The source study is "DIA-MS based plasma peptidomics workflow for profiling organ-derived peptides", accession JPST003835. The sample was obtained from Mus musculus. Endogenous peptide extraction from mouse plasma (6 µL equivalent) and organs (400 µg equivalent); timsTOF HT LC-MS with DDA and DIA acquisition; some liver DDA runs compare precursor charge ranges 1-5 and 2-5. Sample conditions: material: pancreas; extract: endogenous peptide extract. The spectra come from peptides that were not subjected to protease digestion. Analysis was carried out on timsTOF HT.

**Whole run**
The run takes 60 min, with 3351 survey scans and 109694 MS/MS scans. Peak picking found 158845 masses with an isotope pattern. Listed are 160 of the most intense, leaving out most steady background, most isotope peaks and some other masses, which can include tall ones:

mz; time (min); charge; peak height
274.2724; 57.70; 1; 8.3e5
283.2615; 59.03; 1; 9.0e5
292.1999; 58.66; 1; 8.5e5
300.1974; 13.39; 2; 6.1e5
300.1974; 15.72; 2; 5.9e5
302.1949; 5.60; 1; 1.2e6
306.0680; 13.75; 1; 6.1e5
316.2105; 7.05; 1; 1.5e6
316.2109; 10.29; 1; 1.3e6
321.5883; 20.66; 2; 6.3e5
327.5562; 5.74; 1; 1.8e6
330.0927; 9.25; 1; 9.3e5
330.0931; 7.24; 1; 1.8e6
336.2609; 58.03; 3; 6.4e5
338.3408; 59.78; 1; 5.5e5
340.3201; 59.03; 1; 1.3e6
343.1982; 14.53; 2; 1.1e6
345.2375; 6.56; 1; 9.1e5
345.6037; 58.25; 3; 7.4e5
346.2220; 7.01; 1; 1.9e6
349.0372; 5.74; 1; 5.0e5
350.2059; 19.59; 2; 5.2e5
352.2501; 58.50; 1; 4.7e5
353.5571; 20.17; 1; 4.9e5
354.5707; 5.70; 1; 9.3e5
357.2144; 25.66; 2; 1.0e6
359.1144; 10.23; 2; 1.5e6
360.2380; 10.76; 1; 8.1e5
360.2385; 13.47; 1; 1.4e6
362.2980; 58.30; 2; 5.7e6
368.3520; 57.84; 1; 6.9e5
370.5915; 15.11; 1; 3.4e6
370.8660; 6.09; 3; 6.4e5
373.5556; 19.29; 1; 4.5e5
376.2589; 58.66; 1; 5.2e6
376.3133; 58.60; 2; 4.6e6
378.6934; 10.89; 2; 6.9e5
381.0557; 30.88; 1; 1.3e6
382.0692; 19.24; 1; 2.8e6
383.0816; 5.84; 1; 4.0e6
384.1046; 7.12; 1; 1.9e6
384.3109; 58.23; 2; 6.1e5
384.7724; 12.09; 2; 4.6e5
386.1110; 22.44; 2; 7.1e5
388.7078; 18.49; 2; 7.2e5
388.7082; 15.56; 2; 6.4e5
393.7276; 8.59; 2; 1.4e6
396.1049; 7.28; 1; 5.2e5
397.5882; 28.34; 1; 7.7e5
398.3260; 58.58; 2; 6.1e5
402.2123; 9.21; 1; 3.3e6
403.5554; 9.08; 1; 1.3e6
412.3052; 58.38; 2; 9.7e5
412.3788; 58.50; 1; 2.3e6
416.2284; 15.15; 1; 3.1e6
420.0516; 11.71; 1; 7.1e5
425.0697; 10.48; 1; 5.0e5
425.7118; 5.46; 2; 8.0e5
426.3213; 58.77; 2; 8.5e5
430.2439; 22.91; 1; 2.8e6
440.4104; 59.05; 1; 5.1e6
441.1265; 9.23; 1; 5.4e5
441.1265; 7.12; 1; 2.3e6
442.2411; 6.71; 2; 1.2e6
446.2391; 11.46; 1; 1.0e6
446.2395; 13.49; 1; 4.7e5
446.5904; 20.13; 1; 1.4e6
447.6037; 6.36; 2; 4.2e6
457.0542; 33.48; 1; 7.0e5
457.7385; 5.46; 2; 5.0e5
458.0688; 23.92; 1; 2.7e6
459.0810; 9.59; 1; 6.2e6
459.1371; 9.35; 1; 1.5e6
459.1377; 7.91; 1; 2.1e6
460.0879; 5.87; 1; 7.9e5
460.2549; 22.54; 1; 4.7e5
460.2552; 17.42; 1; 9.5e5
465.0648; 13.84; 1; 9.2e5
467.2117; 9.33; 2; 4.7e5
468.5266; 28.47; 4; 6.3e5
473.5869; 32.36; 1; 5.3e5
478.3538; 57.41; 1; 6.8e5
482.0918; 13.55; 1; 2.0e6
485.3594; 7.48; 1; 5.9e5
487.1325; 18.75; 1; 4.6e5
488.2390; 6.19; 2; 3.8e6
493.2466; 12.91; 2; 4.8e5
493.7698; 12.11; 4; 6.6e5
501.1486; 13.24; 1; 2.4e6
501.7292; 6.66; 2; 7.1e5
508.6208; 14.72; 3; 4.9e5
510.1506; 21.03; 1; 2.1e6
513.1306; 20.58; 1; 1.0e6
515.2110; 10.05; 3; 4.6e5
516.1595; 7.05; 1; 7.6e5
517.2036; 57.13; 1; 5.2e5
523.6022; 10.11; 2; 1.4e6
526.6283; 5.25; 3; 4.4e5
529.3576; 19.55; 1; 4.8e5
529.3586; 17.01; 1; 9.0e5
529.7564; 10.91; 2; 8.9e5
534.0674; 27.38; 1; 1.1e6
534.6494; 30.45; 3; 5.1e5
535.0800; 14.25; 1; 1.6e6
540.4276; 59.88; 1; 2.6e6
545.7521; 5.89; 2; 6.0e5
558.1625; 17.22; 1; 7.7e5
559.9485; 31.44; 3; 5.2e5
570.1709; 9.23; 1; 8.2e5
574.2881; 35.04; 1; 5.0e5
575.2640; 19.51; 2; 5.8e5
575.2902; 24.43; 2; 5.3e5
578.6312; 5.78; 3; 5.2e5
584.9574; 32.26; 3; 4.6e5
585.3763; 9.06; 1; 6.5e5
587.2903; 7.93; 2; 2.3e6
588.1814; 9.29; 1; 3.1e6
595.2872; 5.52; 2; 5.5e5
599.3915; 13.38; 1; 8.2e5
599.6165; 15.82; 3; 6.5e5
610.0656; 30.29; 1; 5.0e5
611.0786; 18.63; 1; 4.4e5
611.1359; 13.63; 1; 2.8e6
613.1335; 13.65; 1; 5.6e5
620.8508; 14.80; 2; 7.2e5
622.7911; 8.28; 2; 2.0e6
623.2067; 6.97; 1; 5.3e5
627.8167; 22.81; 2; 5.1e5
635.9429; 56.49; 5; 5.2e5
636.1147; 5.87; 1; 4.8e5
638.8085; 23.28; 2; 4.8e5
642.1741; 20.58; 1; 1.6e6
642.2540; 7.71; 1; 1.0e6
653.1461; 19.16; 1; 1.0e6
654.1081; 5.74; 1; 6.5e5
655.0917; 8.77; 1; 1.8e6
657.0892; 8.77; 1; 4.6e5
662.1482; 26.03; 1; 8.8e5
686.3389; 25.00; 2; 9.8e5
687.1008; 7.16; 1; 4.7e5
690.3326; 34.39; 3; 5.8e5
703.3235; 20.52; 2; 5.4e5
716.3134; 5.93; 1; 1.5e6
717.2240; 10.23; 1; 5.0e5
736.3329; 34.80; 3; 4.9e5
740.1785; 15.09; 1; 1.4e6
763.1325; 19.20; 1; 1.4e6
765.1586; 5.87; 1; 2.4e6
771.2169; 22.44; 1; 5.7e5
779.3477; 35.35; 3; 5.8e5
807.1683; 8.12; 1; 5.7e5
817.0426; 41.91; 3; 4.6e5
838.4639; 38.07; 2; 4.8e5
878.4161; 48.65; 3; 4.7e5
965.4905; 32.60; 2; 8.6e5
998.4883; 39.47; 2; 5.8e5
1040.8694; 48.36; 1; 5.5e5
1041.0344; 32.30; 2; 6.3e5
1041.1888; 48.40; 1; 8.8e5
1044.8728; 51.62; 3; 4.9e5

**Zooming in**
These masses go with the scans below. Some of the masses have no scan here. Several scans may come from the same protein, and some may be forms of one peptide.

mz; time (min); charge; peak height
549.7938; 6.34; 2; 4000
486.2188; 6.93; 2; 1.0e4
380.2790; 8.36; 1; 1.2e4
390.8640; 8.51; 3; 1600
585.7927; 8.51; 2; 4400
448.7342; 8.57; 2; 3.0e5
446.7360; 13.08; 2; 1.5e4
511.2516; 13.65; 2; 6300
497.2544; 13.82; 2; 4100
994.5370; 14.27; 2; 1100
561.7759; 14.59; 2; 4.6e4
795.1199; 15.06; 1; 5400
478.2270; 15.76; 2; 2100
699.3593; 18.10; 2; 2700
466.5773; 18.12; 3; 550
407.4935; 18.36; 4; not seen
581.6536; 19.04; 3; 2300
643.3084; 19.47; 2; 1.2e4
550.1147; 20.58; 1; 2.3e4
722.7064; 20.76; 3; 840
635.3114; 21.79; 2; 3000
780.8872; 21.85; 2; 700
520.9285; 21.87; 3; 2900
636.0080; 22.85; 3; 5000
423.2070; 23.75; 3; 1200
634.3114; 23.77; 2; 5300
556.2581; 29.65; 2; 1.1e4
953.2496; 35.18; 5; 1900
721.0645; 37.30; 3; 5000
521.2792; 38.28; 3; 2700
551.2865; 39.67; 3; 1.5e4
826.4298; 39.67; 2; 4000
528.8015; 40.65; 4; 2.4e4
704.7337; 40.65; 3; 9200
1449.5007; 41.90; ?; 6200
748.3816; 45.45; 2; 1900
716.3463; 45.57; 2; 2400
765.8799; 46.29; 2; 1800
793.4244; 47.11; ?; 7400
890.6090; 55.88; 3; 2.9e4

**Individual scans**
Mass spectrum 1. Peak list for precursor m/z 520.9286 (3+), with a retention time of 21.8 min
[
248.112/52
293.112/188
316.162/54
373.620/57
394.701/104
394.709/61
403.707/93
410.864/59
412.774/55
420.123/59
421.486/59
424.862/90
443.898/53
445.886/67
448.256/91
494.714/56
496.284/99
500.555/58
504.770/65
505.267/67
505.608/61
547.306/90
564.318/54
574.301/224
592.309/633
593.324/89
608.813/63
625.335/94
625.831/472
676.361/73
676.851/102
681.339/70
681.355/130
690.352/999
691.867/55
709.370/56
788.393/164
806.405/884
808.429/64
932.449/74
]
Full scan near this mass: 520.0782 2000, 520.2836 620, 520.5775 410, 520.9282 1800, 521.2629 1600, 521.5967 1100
Interpretation: KFTAGSYPRLEEY
ID confidence: 99%
Protein: Syncollin (Sycn, Q8VCK7)
Annotated peaks: b12²⁺ = 690.35; y6 = 806.41; b6 = 592.31; b11²⁺ = 625.83; b6-H2O = 574.30; y2-H2O = 293.11; y6-H2O = 788.39; y6-H2O²⁺ = 394.70; int PRLEE = 625.34; y6²⁺ = 403.71; b4 = 448.26; b9²⁺ 13C = 505.27; b9²⁺ = 504.77; a6 = 564.32

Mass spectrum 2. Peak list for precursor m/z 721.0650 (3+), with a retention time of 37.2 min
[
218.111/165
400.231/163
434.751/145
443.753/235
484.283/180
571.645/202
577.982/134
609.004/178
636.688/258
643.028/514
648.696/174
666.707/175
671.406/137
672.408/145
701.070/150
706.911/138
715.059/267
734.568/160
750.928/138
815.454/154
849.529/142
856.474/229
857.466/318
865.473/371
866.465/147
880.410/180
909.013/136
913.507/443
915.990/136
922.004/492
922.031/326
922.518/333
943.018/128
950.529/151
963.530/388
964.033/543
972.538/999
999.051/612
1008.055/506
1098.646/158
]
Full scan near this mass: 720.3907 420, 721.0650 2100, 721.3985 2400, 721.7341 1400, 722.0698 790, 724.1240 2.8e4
Interpretation: TLKTQVQSVIDKASETLTAQ
ID confidence: 90%
Protein: Apolipoprotein A-I (Apoa1, Q00623)
Annotated peaks: b18²⁺ = 972.54; b19-H2O²⁺ = 999.05; b18-NH3²⁺ = 964.03; b19²⁺ = 1008.06; b17²⁺ = 922.00; b17-NH3²⁺ = 913.51; b18-H2O²⁺ = 963.53; b16²⁺ = 865.47; precursor-H2O³⁺ = 715.06; b8²⁺ = 443.75; b16-H2O²⁺ = 856.47; b9-H2O²⁺ = 484.28; y2 = 218.11; b7²⁺ = 400.23; b10 = 1098.65; b8-H2O²⁺ = 434.75; b13²⁺ = 706.91; b6 = 671.41

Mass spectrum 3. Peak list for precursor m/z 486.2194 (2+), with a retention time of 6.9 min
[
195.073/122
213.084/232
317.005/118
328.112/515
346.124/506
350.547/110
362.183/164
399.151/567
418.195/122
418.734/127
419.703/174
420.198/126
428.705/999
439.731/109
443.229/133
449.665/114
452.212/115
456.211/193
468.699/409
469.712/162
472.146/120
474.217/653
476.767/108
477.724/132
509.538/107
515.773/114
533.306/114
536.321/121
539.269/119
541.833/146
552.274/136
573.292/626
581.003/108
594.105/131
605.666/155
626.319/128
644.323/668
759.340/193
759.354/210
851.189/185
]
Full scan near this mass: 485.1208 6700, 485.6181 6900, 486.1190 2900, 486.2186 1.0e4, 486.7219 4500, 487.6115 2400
Interpretation: DPDAVKPDD
ID confidence: 99%
Protein: Calnexin (Canx, P35564)
Annotated peaks: y8²⁺ = 428.71; y6 = 644.32; y4 = 474.22; y5 = 573.29; b4 = 399.15; b3 = 328.11; y3 = 346.12; b2 = 213.08; y7 = 759.35; y4-H2O = 456.21; b8²⁺ = 419.70; b7²⁺ = 362.18; b6 = 626.32; y8-NH3²⁺ = 420.20; b2-H2O = 195.07

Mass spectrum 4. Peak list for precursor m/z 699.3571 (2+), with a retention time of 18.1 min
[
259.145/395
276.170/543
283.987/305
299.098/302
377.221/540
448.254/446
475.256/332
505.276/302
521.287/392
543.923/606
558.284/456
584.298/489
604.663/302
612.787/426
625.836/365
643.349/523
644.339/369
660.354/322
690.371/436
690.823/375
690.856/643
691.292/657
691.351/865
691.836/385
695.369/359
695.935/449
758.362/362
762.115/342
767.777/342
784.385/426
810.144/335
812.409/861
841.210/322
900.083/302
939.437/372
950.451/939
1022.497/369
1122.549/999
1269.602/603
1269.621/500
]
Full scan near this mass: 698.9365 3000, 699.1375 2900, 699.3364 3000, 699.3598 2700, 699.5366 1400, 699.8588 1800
Relative to scan 1, the neutral mass is about 163.06 Da lighter. Shared peaks include that scan's b4 and b11²⁺. Moved by the same mass: that scan's y6 to 643.35 (y5 here).
Interpretation: KFTAGSYPRLEE
ID confidence: 99%
Protein: Syncollin (Sycn, Q8VCK7)
Annotated peaks: y10 = 1122.55; y8 = 950.45; precursor-NH3²⁺ 13C = 691.35; precursor-NH3²⁺ = 690.86; y11 = 1269.60; b2 = 276.17; b3 = 377.22; y5 = 643.35; b4 = 448.25; b2-NH3 = 259.15; b11²⁺ = 625.84; b5 = 505.28

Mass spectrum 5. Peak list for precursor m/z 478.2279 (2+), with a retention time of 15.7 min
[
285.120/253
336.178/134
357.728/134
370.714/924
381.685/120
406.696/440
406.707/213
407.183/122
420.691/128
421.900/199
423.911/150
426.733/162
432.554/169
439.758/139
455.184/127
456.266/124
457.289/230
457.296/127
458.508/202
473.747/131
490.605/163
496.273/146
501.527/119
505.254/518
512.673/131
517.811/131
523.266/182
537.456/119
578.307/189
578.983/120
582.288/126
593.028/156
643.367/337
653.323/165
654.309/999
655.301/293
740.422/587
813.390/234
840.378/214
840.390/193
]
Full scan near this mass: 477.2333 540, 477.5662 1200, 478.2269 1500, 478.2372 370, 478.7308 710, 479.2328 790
Interpretation: none found

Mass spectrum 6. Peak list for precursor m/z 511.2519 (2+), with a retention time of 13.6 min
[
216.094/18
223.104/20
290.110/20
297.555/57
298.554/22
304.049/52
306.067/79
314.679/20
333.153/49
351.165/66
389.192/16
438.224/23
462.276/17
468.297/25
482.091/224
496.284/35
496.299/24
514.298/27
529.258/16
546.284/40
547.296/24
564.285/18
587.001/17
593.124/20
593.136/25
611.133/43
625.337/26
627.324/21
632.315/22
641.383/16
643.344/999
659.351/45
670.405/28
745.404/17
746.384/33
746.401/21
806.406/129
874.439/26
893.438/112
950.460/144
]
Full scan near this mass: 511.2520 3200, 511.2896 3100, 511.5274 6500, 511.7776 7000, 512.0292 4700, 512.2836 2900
Interpretation: AGSYPRLEE
ID confidence: 99%
Protein: Syncollin (Sycn, Q8VCK7)
Annotated peaks: y5 = 643.34; y8 = 950.46; y6 = 806.41; y7 = 893.44; y4 = 546.28; y5-H2O = 625.34; b8 = 874.44; y7-H2O²⁺ = 438.22; b6 = 632.32; b3 = 216.09; b7 = 745.40; y4-NH3 = 529.26

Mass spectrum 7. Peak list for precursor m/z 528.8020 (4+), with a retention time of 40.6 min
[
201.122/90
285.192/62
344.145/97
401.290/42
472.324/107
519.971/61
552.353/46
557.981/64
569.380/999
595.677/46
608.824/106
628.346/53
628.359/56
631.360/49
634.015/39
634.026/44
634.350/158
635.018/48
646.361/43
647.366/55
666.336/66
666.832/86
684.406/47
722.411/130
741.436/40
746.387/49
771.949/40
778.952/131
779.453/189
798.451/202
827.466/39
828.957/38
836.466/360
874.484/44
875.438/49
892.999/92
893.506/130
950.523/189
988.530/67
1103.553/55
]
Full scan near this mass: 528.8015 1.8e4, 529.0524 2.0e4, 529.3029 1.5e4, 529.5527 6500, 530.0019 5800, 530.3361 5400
Interpretation: VLDLDLFRVDKGGDPALIR
ID confidence: 99%
Protein: Serine--tRNA ligase, cytoplasmic (Sars1, P26638)
Annotated peaks: y5 = 569.38; y15²⁺ = 836.47; y8 = 798.45; y14²⁺ 13C = 779.45; y17²⁺ = 950.52; y14²⁺ = 778.95; y13²⁺ = 722.41; y16²⁺ 13C = 893.51; y4 = 472.32; int DLD = 344.15; y16²⁺ = 893.00; y15³⁺ = 557.98; y5²⁺ = 285.19; y6 = 684.41; y5-NH3 = 552.35; y16³⁺ = 595.68; y3 = 401.29; y7 = 741.44; y17³⁺ = 634.02; y15-H2O²⁺ = 827.47

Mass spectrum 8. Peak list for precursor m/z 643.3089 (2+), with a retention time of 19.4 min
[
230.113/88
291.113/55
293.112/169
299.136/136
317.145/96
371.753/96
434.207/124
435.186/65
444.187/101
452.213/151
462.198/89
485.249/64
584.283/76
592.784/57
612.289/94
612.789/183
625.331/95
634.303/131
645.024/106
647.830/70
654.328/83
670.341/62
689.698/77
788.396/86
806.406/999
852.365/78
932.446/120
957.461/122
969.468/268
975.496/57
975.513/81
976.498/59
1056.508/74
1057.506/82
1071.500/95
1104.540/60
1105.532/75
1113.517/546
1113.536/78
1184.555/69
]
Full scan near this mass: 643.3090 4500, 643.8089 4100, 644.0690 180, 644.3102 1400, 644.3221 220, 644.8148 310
Interpretation: TAGSYPRLEEY
ID confidence: 99%
Protein: Syncollin (Sycn, Q8VCK7)
Annotated peaks: y6 = 806.41; y9 = 1113.52; y7 = 969.47; y2-H2O = 293.11; b4-H2O = 299.14; precursor-H2O²⁺ = 634.30; b9-H2O = 957.46; b4 = 317.15; int PRLEE = 625.33; b5-H2O = 462.20; b3 = 230.11; y6-H2O = 788.40; y8 13C = 1057.51; y8 = 1056.51; y10 = 1184.56; b10 = 1104.54; b9 13C = 976.50; y10²⁺ = 592.78; b9 = 975.50

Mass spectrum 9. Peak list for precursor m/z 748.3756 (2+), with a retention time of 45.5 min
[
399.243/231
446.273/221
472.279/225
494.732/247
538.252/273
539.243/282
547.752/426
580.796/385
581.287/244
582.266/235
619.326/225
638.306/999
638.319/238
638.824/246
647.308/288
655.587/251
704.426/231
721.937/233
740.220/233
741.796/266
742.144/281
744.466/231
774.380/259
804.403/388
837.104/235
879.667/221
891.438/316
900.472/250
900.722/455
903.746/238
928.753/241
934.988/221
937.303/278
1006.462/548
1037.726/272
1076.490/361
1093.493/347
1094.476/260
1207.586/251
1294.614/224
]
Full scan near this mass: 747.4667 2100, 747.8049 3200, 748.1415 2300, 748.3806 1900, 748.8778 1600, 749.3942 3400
Interpretation: KGIFGDWSDSISAL
ID confidence: 90%
Protein: Syncollin (Sycn, Q8VCK7)
Annotated peaks: b12-H2O²⁺ = 638.31; b9 = 1006.46; b7 = 804.40; b10 = 1093.49; b8 = 891.44; b12²⁺ = 647.31; b9-H2O²⁺ = 494.73; y5-H2O = 472.28; b4 = 446.27

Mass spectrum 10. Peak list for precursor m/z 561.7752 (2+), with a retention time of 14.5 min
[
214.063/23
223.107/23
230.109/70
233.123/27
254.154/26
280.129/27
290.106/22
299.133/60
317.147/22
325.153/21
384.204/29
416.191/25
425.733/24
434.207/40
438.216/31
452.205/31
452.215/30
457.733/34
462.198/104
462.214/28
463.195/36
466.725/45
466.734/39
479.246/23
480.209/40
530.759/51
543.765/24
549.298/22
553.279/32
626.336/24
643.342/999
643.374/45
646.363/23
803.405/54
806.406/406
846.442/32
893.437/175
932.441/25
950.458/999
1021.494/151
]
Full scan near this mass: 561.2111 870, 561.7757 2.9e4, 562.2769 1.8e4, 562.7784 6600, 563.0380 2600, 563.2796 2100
Compared with scan 6, the neutral mass is about 101.05 Da heavier. Recurring here: that scan's y5, y6, y7 and y8. Shifted by that mass: scan 6's b3 to 317.15 (b4 here), b7 to 846.44 (b8 here).
Interpretation: TAGSYPRLEE
ID confidence: 99%
Protein: Syncollin (Sycn, Q8VCK7)
Annotated peaks: y8 = 950.46; y5 = 643.34; y6 = 806.41; y7 = 893.44; y9 = 1021.49; b5-H2O = 462.20; b4-H2O = 299.13; y8-H2O²⁺ = 466.73; b5 = 480.21; b8 = 846.44; y7-H2O²⁺ = 438.22; a5 = 452.22; y8-H2O = 932.44; b9-H2O²⁺ = 479.25; b4 = 317.15

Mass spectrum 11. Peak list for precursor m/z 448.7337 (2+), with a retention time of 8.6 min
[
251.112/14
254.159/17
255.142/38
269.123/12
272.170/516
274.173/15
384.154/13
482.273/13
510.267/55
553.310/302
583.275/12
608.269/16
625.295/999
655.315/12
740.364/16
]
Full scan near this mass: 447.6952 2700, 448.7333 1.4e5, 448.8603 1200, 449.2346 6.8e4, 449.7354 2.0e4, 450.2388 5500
Interpretation: PQNGIDPR
ID confidence: 90%
Protein: Protein FAM83G (Fam83g, Q5SWY7)
Annotated peaks: b6 = 625.30; y2 = 272.17; b5 = 510.27; y2-NH3 = 255.14; y2-H2O = 254.16; b6-NH3 = 608.27; y4-H2O = 482.27

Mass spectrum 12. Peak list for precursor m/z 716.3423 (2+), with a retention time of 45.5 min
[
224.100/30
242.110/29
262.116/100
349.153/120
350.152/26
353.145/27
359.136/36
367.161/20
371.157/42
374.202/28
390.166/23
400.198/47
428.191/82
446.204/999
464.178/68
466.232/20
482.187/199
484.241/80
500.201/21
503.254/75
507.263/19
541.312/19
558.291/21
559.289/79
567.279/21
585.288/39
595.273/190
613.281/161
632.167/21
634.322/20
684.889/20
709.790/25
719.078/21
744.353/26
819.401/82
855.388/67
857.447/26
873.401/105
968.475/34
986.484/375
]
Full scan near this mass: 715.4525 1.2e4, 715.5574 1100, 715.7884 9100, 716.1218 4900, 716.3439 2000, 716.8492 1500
Interpretation: EPGTDLPYLPSGW
ID confidence: 99%
Protein: Syncollin (Sycn, Q8VCK7)
Annotated peaks: y4 = 446.20; b9 = 986.48; b5-H2O = 482.19; b6-H2O = 595.27; b6 = 613.28; y3 = 349.15; b8 = 873.40; y2 = 262.12; y7 = 819.40; y4-H2O = 428.19; int PGTDL = 484.24; y5 = 559.29; b8-H2O = 855.39; int PGTD = 371.16; a6 = 585.29; b9-H2O = 968.48; int PYLPS = 558.29; b5 = 500.20; b4-H2O = 367.16

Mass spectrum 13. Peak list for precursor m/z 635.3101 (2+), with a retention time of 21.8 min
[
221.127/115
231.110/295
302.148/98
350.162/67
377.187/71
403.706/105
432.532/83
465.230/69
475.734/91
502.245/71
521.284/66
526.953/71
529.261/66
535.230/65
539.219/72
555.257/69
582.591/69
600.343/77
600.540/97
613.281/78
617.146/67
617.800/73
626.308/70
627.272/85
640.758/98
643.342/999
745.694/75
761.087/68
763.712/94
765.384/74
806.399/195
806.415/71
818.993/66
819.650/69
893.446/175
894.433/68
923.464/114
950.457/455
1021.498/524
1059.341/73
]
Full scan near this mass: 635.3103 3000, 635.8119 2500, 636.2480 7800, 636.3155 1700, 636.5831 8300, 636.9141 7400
Compared with scan 4, the neutral mass is about 128.09 Da lighter. Shared peaks include scan 4's y5 and y8. Shifted by that mass: that scan's b5 to 377.19 (b4 here).
Interpretation: FTAGSYPRLEE
ID confidence: 99%
Protein: Syncollin (Sycn, Q8VCK7)
Annotated peaks: y5 = 643.34; y9 = 1021.50; y8 = 950.46; b2-H2O = 231.11; y6 = 806.40; y7 = 893.45; a2 = 221.13; y6²⁺ = 403.71; b3-H2O = 302.15; y8²⁺ = 475.73; b6 = 627.27; b4 = 377.19; y9-H2O²⁺ = 502.25; precursor-H2O²⁺ = 626.31; y4-NH3 = 529.26

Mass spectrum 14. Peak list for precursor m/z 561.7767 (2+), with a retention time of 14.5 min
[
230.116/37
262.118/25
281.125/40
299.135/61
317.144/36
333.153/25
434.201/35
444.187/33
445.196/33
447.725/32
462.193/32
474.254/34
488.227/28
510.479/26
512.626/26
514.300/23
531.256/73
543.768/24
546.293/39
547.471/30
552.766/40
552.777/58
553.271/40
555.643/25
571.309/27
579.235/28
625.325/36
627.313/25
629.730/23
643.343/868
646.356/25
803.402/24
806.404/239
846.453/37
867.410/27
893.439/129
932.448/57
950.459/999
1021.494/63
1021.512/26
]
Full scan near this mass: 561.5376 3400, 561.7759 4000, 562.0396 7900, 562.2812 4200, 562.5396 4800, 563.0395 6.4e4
The same precursor as scan 10 and at about the same time. Shared peaks include scan 10's b4, b8, y5, y6, y7, y8 and y9.
Interpretation: TAGSYPRLEE
ID confidence: 99%
Protein: Syncollin (Sycn, Q8VCK7)
Annotated peaks: y8 = 950.46; y5 = 643.34; y6 = 806.40; y7 = 893.44; y9 = 1021.49; b4-H2O = 299.14; y8-H2O = 932.45; precursor-NH3²⁺ = 553.27; precursor-H2O²⁺ = 552.77; y4 = 546.29; b3 = 230.12; b8 = 846.45; b4 = 317.14; y5-H2O = 625.33; b5-H2O = 462.19

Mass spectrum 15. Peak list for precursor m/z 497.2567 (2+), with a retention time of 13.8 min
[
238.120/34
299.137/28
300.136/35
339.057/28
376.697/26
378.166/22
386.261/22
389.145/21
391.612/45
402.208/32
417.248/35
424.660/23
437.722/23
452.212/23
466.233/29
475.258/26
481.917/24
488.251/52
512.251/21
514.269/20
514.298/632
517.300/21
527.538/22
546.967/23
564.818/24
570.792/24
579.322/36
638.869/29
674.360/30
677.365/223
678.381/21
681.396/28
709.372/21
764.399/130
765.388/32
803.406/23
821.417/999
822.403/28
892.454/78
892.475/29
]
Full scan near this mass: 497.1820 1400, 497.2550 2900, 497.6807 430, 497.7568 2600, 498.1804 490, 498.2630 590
Relative to scan 10, this peptide measures about 129.04 Da lighter. Shifted by that mass: scan 10's y5 to 514.30 (y4 here), y6 to 677.37 (y5 here), y7 to 764.40 (y6 here), y8 to 821.42 (y7 here), y9 to 892.45 (y8 here).
Interpretation: TAGSYPRLE
ID confidence: 99%
Protein: Syncollin (Sycn, Q8VCK7)
Annotated peaks: y7 = 821.42; y4 = 514.30; y5 = 677.37; y6 = 764.40; y8 = 892.45; precursor-H2O²⁺ = 488.25; y3 = 417.25; y7-H2O²⁺ = 402.21; b4-H2O = 299.14; y7-H2O = 803.41; y8-H2O²⁺ = 437.72

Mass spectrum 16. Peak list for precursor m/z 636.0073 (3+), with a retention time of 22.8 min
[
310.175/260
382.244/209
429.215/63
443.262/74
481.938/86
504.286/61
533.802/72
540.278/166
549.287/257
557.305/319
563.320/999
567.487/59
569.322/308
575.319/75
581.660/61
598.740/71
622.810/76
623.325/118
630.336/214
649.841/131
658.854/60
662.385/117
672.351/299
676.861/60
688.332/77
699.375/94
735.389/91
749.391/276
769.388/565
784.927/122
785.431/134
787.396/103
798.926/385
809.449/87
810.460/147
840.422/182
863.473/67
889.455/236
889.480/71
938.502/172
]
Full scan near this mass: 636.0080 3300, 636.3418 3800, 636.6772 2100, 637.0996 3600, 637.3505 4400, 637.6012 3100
Interpretation: KSNLNPDAKEFVPGVKY
ID confidence: 99%
Protein: Polyadenylate-binding protein-interacting protein 2B (Paip2b, Q91W45)
Annotated peaks: y5 = 563.32; b7 = 769.39; b15²⁺ = 798.93; b5 = 557.31; y10²⁺ = 569.32; b12²⁺ = 672.35; b14²⁺ = 749.39; y2 = 310.18; b10²⁺ = 549.29; y16²⁺ = 889.46; precursor-NH3³⁺ = 630.34; int PGVK = 382.24; b8 = 840.42; y8 = 938.50; b5-NH3 = 540.28; y6 = 662.39; y7 = 809.45; int PDAKEF = 688.33; b11²⁺ = 622.81; b4 = 443.26; y9²⁺ = 533.80; int KEFV = 504.29

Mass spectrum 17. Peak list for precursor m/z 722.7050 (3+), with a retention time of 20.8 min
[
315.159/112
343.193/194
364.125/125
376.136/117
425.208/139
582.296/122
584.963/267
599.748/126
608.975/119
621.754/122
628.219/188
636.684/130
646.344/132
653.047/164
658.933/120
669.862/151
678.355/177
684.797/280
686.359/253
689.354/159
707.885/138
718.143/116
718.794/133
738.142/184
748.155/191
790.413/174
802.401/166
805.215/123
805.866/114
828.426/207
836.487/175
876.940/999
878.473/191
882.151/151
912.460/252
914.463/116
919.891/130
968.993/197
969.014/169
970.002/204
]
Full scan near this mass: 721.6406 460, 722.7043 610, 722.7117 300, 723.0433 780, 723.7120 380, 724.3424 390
Interpretation: TQLAPHSEQMRESLAQRLA
ID confidence: 60%
Protein: Apolipoprotein A-I (Apoa1, Q00623), if the peptide is right
Annotated peaks: y15²⁺ = 876.94; y16²⁺ = 912.46; y14²⁺ = 828.43; b3 = 343.19; y17²⁺ = 969.01

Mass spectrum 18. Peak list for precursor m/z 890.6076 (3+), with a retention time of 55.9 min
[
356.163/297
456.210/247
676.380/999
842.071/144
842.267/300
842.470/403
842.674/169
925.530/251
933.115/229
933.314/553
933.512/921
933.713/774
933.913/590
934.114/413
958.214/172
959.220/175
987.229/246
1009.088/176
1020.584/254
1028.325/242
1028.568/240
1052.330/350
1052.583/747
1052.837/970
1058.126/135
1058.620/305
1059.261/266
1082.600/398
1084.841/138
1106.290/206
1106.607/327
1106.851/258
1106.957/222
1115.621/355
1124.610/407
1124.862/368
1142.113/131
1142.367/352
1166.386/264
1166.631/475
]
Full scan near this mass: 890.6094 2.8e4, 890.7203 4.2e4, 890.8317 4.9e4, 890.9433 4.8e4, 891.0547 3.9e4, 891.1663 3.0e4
Interpretation: unassigned

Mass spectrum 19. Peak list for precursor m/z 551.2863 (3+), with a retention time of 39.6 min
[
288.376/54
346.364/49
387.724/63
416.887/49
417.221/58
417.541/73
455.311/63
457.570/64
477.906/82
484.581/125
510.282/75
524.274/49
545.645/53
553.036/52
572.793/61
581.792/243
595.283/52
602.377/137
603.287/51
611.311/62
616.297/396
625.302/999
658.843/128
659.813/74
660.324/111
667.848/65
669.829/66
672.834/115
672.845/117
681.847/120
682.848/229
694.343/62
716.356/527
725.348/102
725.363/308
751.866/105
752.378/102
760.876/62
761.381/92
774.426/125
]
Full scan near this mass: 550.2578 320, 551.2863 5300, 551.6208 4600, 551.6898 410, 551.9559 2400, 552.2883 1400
Interpretation: RKGIFGDWSDSISAL
ID confidence: 99%
Protein: Syncollin (Sycn, Q8VCK7)
Annotated peaks: b11²⁺ = 625.30; b13-H2O²⁺ = 716.36; b11-H2O²⁺ = 616.30; b13²⁺ = 725.36; b10²⁺ = 581.79; b5 = 602.38; b7 = 774.43; b12²⁺ = 681.85; b12-H2O²⁺ = 672.83; b14-H2O²⁺ = 751.87; b14-NH3²⁺ = 752.38; b14²⁺ 13C = 761.38; b7²⁺ = 387.72; b4 = 455.31; b14²⁺ = 760.88; b9²⁺ = 524.27

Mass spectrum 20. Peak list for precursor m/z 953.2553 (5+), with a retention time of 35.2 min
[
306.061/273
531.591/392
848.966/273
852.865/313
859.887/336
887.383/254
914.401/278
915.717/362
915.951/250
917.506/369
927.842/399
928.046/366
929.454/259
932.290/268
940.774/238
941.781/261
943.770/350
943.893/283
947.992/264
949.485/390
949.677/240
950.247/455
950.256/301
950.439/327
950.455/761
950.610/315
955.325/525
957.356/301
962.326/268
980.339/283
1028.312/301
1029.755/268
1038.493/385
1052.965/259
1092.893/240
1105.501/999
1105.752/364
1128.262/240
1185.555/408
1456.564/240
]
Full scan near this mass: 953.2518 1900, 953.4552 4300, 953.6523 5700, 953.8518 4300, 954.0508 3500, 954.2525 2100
Interpretation: not identified

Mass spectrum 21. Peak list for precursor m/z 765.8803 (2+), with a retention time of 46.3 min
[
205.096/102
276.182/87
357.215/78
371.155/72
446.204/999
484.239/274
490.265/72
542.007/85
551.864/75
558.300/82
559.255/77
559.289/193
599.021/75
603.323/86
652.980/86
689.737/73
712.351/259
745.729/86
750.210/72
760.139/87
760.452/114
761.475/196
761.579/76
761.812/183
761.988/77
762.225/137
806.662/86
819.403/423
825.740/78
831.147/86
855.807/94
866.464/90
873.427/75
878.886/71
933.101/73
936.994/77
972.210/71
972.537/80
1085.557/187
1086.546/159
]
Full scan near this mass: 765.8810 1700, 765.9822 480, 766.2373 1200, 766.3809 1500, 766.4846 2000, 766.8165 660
Compared with scan 12, this peptide measures about 99.08 Da heavier. The peaks in common include that scan's y4, y5 and y7. Shifted by that mass: that scan's b6 to 712.35 (b7 here), b9 to 1085.56 (b10 here).
Interpretation: VEPGTDLPYLPSGW
ID confidence: 90%
Protein: Syncollin (Sycn, Q8VCK7)
Annotated peaks: y4 = 446.20; y7 = 819.40; b5 = 484.24; b7 = 712.35; y5 = 559.29; b10 = 1085.56; y1 = 205.10; int PGTD = 371.16

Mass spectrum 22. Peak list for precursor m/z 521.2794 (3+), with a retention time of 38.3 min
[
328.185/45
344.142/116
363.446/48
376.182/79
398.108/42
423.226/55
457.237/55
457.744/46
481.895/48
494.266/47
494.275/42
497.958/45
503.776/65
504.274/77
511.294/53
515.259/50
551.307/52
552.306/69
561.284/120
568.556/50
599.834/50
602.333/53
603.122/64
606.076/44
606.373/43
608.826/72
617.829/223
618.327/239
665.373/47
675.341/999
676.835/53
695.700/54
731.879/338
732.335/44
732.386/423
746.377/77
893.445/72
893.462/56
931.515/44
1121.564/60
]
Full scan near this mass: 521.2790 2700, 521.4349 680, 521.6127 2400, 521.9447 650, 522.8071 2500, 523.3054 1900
Compared with scan 7, the neutral mass is about 550.36 Da lighter. Shifted by that mass, divided by the ion's charge: that scan's y14²⁺ to 503.78 (y9²⁺ here), y15²⁺ to 561.28 (y10²⁺ here), y16²⁺ to 617.83 (y11²⁺ here), y17²⁺ to 675.34 (y12²⁺ here).
Interpretation: VLDLDLFRVDKGGD
ID confidence: 99%
Protein: Serine--tRNA ligase, cytoplasmic (Sars1, P26638)
Annotated peaks: y12²⁺ = 675.34; y13²⁺ 13C = 732.39; y13²⁺ = 731.88; y11²⁺ 13C = 618.33; y11²⁺ = 617.83; y10²⁺ = 561.28; y4 = 376.18; y9²⁺ 13C = 504.27; y7 = 746.38; y11-H2O²⁺ = 608.83; y8 = 893.45; y9²⁺ = 503.78; y10 = 1121.56; b3 = 328.19

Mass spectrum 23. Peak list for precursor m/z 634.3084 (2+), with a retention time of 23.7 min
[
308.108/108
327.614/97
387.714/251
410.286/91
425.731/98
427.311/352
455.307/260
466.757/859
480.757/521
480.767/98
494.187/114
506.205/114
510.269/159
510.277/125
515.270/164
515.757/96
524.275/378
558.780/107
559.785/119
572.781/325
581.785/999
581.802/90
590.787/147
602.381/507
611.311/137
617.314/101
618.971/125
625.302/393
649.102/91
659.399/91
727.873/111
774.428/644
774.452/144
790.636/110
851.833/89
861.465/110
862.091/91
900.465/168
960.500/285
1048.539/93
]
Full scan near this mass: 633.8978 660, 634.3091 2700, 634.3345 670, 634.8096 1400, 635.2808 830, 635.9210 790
Compared with scan 19, the neutral mass is about 384.23 Da lighter. Shared peaks include that scan's b4, b5, b7, b7²⁺, b9²⁺ and b10²⁺.
Interpretation: RKGIFGDWSDS
ID confidence: 99%
Protein: Syncollin (Sycn, Q8VCK7)
Annotated peaks: b10²⁺ = 581.79; b7 = 774.43; b8²⁺ = 480.76; b5 = 602.38; precursor-H2O²⁺ = 625.30; b9²⁺ = 524.28; a4 = 427.31; b10-H2O²⁺ = 572.78; b8 = 960.50; b4 = 455.31; b7²⁺ = 387.71; b9-H2O²⁺ = 515.27; y4 = 494.19; int FGDW = 506.21; y3 = 308.11; b9-NH3²⁺ = 515.76; b6 = 659.40

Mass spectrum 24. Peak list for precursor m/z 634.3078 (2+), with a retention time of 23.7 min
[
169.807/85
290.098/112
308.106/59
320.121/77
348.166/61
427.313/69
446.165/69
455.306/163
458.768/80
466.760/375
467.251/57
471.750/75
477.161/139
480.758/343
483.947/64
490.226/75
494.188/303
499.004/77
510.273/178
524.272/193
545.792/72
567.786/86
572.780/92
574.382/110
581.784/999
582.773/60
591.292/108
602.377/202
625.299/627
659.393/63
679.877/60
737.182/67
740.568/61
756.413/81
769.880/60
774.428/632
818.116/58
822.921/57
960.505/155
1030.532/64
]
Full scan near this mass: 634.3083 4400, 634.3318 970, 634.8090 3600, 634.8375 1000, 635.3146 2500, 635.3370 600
The same precursor as scan 23 and at about the same time. The peaks in common include scan 23's b6, b7, b8, b8²⁺, b9²⁺, b10²⁺, y3 and y4.
Interpretation: RKGIFGDWSDS
ID confidence: 99%
Protein: Syncollin (Sycn, Q8VCK7)
Annotated peaks: b10²⁺ = 581.78; b7 = 774.43; precursor-H2O²⁺ = 625.30; b8²⁺ = 480.76; y4 = 494.19; b5 = 602.38; b9²⁺ = 524.27; b4 = 455.31; b8 = 960.51; y3-H2O = 290.10; a5 = 574.38; b10-H2O²⁺ = 572.78; b7-H2O = 756.41; int FGD = 320.12; b8-H2O²⁺ = 471.75; a4 = 427.31; int GDWS = 446.17; b6 = 659.39; y3 = 308.11

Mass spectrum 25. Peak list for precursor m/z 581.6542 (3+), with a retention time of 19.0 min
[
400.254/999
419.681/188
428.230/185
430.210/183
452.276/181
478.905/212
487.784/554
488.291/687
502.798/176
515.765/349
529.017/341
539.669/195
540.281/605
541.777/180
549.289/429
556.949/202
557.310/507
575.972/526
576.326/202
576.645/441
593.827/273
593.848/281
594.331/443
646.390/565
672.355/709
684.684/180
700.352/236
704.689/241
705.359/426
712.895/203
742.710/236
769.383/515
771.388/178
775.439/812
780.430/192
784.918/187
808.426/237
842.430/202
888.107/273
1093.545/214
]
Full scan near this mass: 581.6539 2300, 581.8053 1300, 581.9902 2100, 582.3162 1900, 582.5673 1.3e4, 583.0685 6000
Against scan 16, the neutral mass is about 163.06 Da lighter. Shared peaks include that scan's b5, b7, b10²⁺ and b12²⁺. Shifted by that mass, divided by the ion's charge: that scan's y5 to 400.25 (y4 here), y7 to 646.39 (y6 here), y8 to 775.44 (y7 here), y9²⁺ to 452.28 (y8²⁺ here), y10²⁺ to 487.78 (y9²⁺ here).
Interpretation: KSNLNPDAKEFVPGVK
ID confidence: 90%
Protein: Polyadenylate-binding protein-interacting protein 2B (Paip2b, Q91W45)
Annotated peaks: y4 = 400.25; y7 = 775.44; b12²⁺ = 672.36; b5-NH3 = 540.28; y6 = 646.39; y9²⁺ = 487.78; precursor-NH3³⁺ = 575.97; b7 = 769.38; b5 = 557.31; b10²⁺ = 549.29; y11²⁺ = 593.83; y8²⁺ = 452.28

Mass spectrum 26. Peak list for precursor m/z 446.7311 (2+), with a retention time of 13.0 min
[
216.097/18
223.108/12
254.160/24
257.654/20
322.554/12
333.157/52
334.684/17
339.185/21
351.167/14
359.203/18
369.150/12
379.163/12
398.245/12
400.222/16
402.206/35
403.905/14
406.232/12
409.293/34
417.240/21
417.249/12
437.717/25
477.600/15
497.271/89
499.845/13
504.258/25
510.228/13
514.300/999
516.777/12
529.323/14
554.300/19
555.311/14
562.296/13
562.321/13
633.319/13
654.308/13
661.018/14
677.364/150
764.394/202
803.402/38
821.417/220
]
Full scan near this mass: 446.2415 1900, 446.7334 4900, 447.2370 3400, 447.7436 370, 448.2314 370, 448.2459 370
Compared with scan 15, this peptide measures about 101.05 Da lighter. Shared peaks include that scan's y3, y4, y5, y6 and y7.
Interpretation: AGSYPRLE
ID confidence: 95%
Protein: Syncollin (Sycn, Q8VCK7)
Annotated peaks: y4 = 514.30; y7 = 821.42; y6 = 764.39; y5 = 677.36; y4-NH3 = 497.27; y7-H2O = 803.40; y7-H2O²⁺ = 402.21; int SYPR = 504.26; int PR = 254.16; y5²⁺ = 339.19; y4²⁺ = 257.65; b3 = 216.10; y3-NH3 = 400.22; a4 = 351.17; b4 = 379.16; y3 = 417.25

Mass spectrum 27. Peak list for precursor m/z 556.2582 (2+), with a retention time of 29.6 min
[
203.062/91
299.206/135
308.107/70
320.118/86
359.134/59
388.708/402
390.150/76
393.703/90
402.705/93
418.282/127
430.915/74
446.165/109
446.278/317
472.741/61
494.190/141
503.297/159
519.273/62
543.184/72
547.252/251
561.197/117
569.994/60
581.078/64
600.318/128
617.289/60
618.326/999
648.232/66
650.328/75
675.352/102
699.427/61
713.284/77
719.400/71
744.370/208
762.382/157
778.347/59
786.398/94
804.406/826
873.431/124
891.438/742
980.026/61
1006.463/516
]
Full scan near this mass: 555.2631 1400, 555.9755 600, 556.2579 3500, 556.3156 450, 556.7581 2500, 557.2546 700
Compared with scan 24, this peptide measures about 156.10 Da lighter. Recurring here: that scan's y3 and y4. Moved by the same mass: that scan's b4 to 299.21 (b3 here), b5 to 446.28 (b4 here), b6 to 503.30 (b5 here), b7 to 618.33 (b6 here), b8 to 804.41 (b7 here).
Interpretation: KGIFGDWSDS
ID confidence: 99%
Protein: Syncollin (Sycn, Q8VCK7)
Annotated peaks: b6 = 618.33; b7 = 804.41; b8 = 891.44; b9 = 1006.46; b4 = 446.28; precursor-H2O²⁺ = 547.25; b5 = 503.30; y4 = 494.19; b3 = 299.21; b6-H2O = 600.32; a4 = 418.28; b8-H2O = 873.43; int GDWS = 446.17; b7-H2O = 786.40; b7²⁺ = 402.71; b7-H2O²⁺ = 393.70; y3 = 308.11; y6-H2O = 648.23; int GDW = 359.13

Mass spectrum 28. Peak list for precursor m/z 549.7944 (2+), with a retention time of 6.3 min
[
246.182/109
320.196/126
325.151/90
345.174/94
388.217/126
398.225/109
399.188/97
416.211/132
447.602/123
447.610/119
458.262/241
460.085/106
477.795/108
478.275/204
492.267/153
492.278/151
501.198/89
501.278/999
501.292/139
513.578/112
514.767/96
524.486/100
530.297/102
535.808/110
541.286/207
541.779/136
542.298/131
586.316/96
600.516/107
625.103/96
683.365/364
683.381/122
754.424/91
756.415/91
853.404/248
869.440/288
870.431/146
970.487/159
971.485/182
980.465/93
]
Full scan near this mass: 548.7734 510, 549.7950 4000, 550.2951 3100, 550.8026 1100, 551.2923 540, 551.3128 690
Interpretation: KTDAPQPDVK
ID confidence: 99%
Protein: Calnexin (Canx, P35564)
Annotated peaks: y6 = 683.37; y8 = 869.44; b8 = 853.40; y4 = 458.26; precursor-NH3²⁺ = 541.29; y9 13C = 971.49; y9 = 970.49; b4 = 416.21; a4 = 388.22; y2 = 246.18; b4-NH3 = 399.19; y5 = 586.32; b3 = 345.17; y7 = 754.42

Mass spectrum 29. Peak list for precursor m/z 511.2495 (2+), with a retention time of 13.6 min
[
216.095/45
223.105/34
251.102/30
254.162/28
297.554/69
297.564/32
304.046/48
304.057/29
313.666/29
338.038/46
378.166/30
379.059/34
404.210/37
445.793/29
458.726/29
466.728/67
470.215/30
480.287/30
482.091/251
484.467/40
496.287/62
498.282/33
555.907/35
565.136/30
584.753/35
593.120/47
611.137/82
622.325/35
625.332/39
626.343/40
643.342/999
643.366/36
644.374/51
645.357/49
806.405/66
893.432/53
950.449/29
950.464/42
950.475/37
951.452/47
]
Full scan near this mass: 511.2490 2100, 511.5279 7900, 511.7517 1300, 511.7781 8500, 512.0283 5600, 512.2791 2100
The same precursor as scan 6 and at about the same time. Shared peaks include that scan's b3, y5, y6, y7 and y8.
Interpretation: AGSYPRLEE
ID confidence: 98%
Protein: Syncollin (Sycn, Q8VCK7)
Annotated peaks: y5 = 643.34; y8-H2O²⁺ = 466.73; y6 = 806.41; int PRLE = 496.29; y7 = 893.43; b3 = 216.10; y8 = 950.46; y5-H2O = 625.33; int SY = 251.10; y5-NH3²⁺ = 313.67; int PR = 254.16

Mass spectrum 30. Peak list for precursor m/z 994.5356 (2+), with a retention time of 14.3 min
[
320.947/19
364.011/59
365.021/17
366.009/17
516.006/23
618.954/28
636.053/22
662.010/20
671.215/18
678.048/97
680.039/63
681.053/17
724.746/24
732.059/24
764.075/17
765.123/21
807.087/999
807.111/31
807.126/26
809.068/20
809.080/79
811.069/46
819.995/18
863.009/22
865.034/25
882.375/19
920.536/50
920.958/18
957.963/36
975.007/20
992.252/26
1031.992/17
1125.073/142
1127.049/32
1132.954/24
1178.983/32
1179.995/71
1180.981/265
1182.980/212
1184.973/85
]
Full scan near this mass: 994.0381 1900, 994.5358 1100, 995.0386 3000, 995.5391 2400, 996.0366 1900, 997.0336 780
Interpretation: no confident match

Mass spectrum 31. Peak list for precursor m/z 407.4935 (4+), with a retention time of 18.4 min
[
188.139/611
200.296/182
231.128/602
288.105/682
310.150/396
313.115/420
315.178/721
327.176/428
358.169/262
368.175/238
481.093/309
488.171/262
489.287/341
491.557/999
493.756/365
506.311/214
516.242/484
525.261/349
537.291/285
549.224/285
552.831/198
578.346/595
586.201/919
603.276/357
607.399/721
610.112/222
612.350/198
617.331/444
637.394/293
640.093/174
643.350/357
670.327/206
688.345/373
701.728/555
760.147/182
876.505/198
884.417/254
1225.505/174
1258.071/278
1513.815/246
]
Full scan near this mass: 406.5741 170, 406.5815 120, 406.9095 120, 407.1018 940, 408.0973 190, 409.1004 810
Interpretation: unknown

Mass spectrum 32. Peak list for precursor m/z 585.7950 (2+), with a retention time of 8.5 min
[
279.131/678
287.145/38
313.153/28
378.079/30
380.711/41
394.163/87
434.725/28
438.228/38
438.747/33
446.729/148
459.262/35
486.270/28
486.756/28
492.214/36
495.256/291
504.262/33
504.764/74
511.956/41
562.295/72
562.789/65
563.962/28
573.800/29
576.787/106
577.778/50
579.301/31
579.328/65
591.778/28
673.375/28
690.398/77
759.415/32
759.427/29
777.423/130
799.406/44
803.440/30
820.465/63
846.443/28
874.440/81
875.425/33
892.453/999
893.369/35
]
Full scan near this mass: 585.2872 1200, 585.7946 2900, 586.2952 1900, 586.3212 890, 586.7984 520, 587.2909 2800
Interpretation: RLYEKSDPY
ID confidence: 99%
Protein: Syncollin (Sycn, Q8VCK7)
Annotated peaks: b7 = 892.45; y2 = 279.13; b8²⁺ = 495.26; b7²⁺ = 446.73; b6 = 777.42; precursor-H2O²⁺ = 576.79; y3 = 394.16; b7-H2O = 874.44; b5 = 690.40; b4 = 562.30; b7-NH3 = 875.43; b6-H2O = 759.42; b5-NH3 = 673.38

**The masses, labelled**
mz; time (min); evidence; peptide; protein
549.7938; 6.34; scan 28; KTDAPQPDVK; Canx
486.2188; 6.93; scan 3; DPDAVKPDD; Canx
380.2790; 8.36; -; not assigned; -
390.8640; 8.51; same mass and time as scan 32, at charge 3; RLYEKSDPY; Sycn
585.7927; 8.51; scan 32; RLYEKSDPY; Sycn
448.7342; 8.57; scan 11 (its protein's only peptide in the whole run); PQNGIDPR; Fam83g (rests on one peptide)
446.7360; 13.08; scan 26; AGSYPRLE; Sycn
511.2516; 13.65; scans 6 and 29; AGSYPRLEE; Sycn
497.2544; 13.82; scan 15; TAGSYPRLE; Sycn
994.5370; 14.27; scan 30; not assigned; -
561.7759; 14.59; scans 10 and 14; TAGSYPRLEE; Sycn
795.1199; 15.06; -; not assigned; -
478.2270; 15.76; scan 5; not assigned; -
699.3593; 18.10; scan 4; KFTAGSYPRLEE; Sycn
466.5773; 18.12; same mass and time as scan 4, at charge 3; KFTAGSYPRLEE; Sycn
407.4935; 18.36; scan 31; not assigned; -
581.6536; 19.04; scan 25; KSNLNPDAKEFVPGVK; Paip2b
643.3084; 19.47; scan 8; TAGSYPRLEEY; Sycn
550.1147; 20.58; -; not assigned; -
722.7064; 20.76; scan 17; TQLAPHSEQMRESLAQRLA (uncertain); Apoa1, if the peptide is right
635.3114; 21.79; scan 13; FTAGSYPRLEE; Sycn
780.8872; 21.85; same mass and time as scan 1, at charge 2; KFTAGSYPRLEEY; Sycn
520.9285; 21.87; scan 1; KFTAGSYPRLEEY; Sycn
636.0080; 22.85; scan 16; KSNLNPDAKEFVPGVKY; Paip2b
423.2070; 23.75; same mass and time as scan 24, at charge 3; RKGIFGDWSDS; Sycn
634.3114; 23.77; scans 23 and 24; RKGIFGDWSDS; Sycn
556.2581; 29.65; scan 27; KGIFGDWSDS; Sycn
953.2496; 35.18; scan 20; not assigned; -
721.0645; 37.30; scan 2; TLKTQVQSVIDKASETLTAQ; Apoa1
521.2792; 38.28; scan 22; VLDLDLFRVDKGGD; Sars1
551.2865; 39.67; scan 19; RKGIFGDWSDSISAL; Sycn
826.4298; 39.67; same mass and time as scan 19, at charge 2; RKGIFGDWSDSISAL; Sycn
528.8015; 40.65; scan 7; VLDLDLFRVDKGGDPALIR; Sars1
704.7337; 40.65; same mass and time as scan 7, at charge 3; VLDLDLFRVDKGGDPALIR; Sars1
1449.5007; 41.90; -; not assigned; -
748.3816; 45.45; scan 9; KGIFGDWSDSISAL; Sycn
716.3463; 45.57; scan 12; EPGTDLPYLPSGW; Sycn
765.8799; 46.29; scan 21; VEPGTDLPYLPSGW; Sycn
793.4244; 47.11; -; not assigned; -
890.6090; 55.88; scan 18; not assigned; -

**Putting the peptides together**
- Scans 1, 4, 6, 8, 9, 10, 12, 13, 14, 15, 19, 21, 23, 24, 26, 27, 29 and 32: 15 peptides of Syncollin (Sycn, Q8VCK7). These scans cover residues 40-48, 60-73 and 102-129 of its 134 residues.
- Scans 3 and 28: 2 peptides of Calnexin (Canx, P35564). These scans cover residues 296-304 and 517-526 of its 591 residues.
- Scans 7 and 22: 2 peptides of Serine--tRNA ligase, cytoplasmic (Sars1, P26638). These scans cover residues 2-20 of its 512 residues.
- Scans 16 and 25: 2 peptides of Polyadenylate-binding protein-interacting protein 2B (Paip2b, Q91W45). These scans cover residues 120-136 of its 136 residues.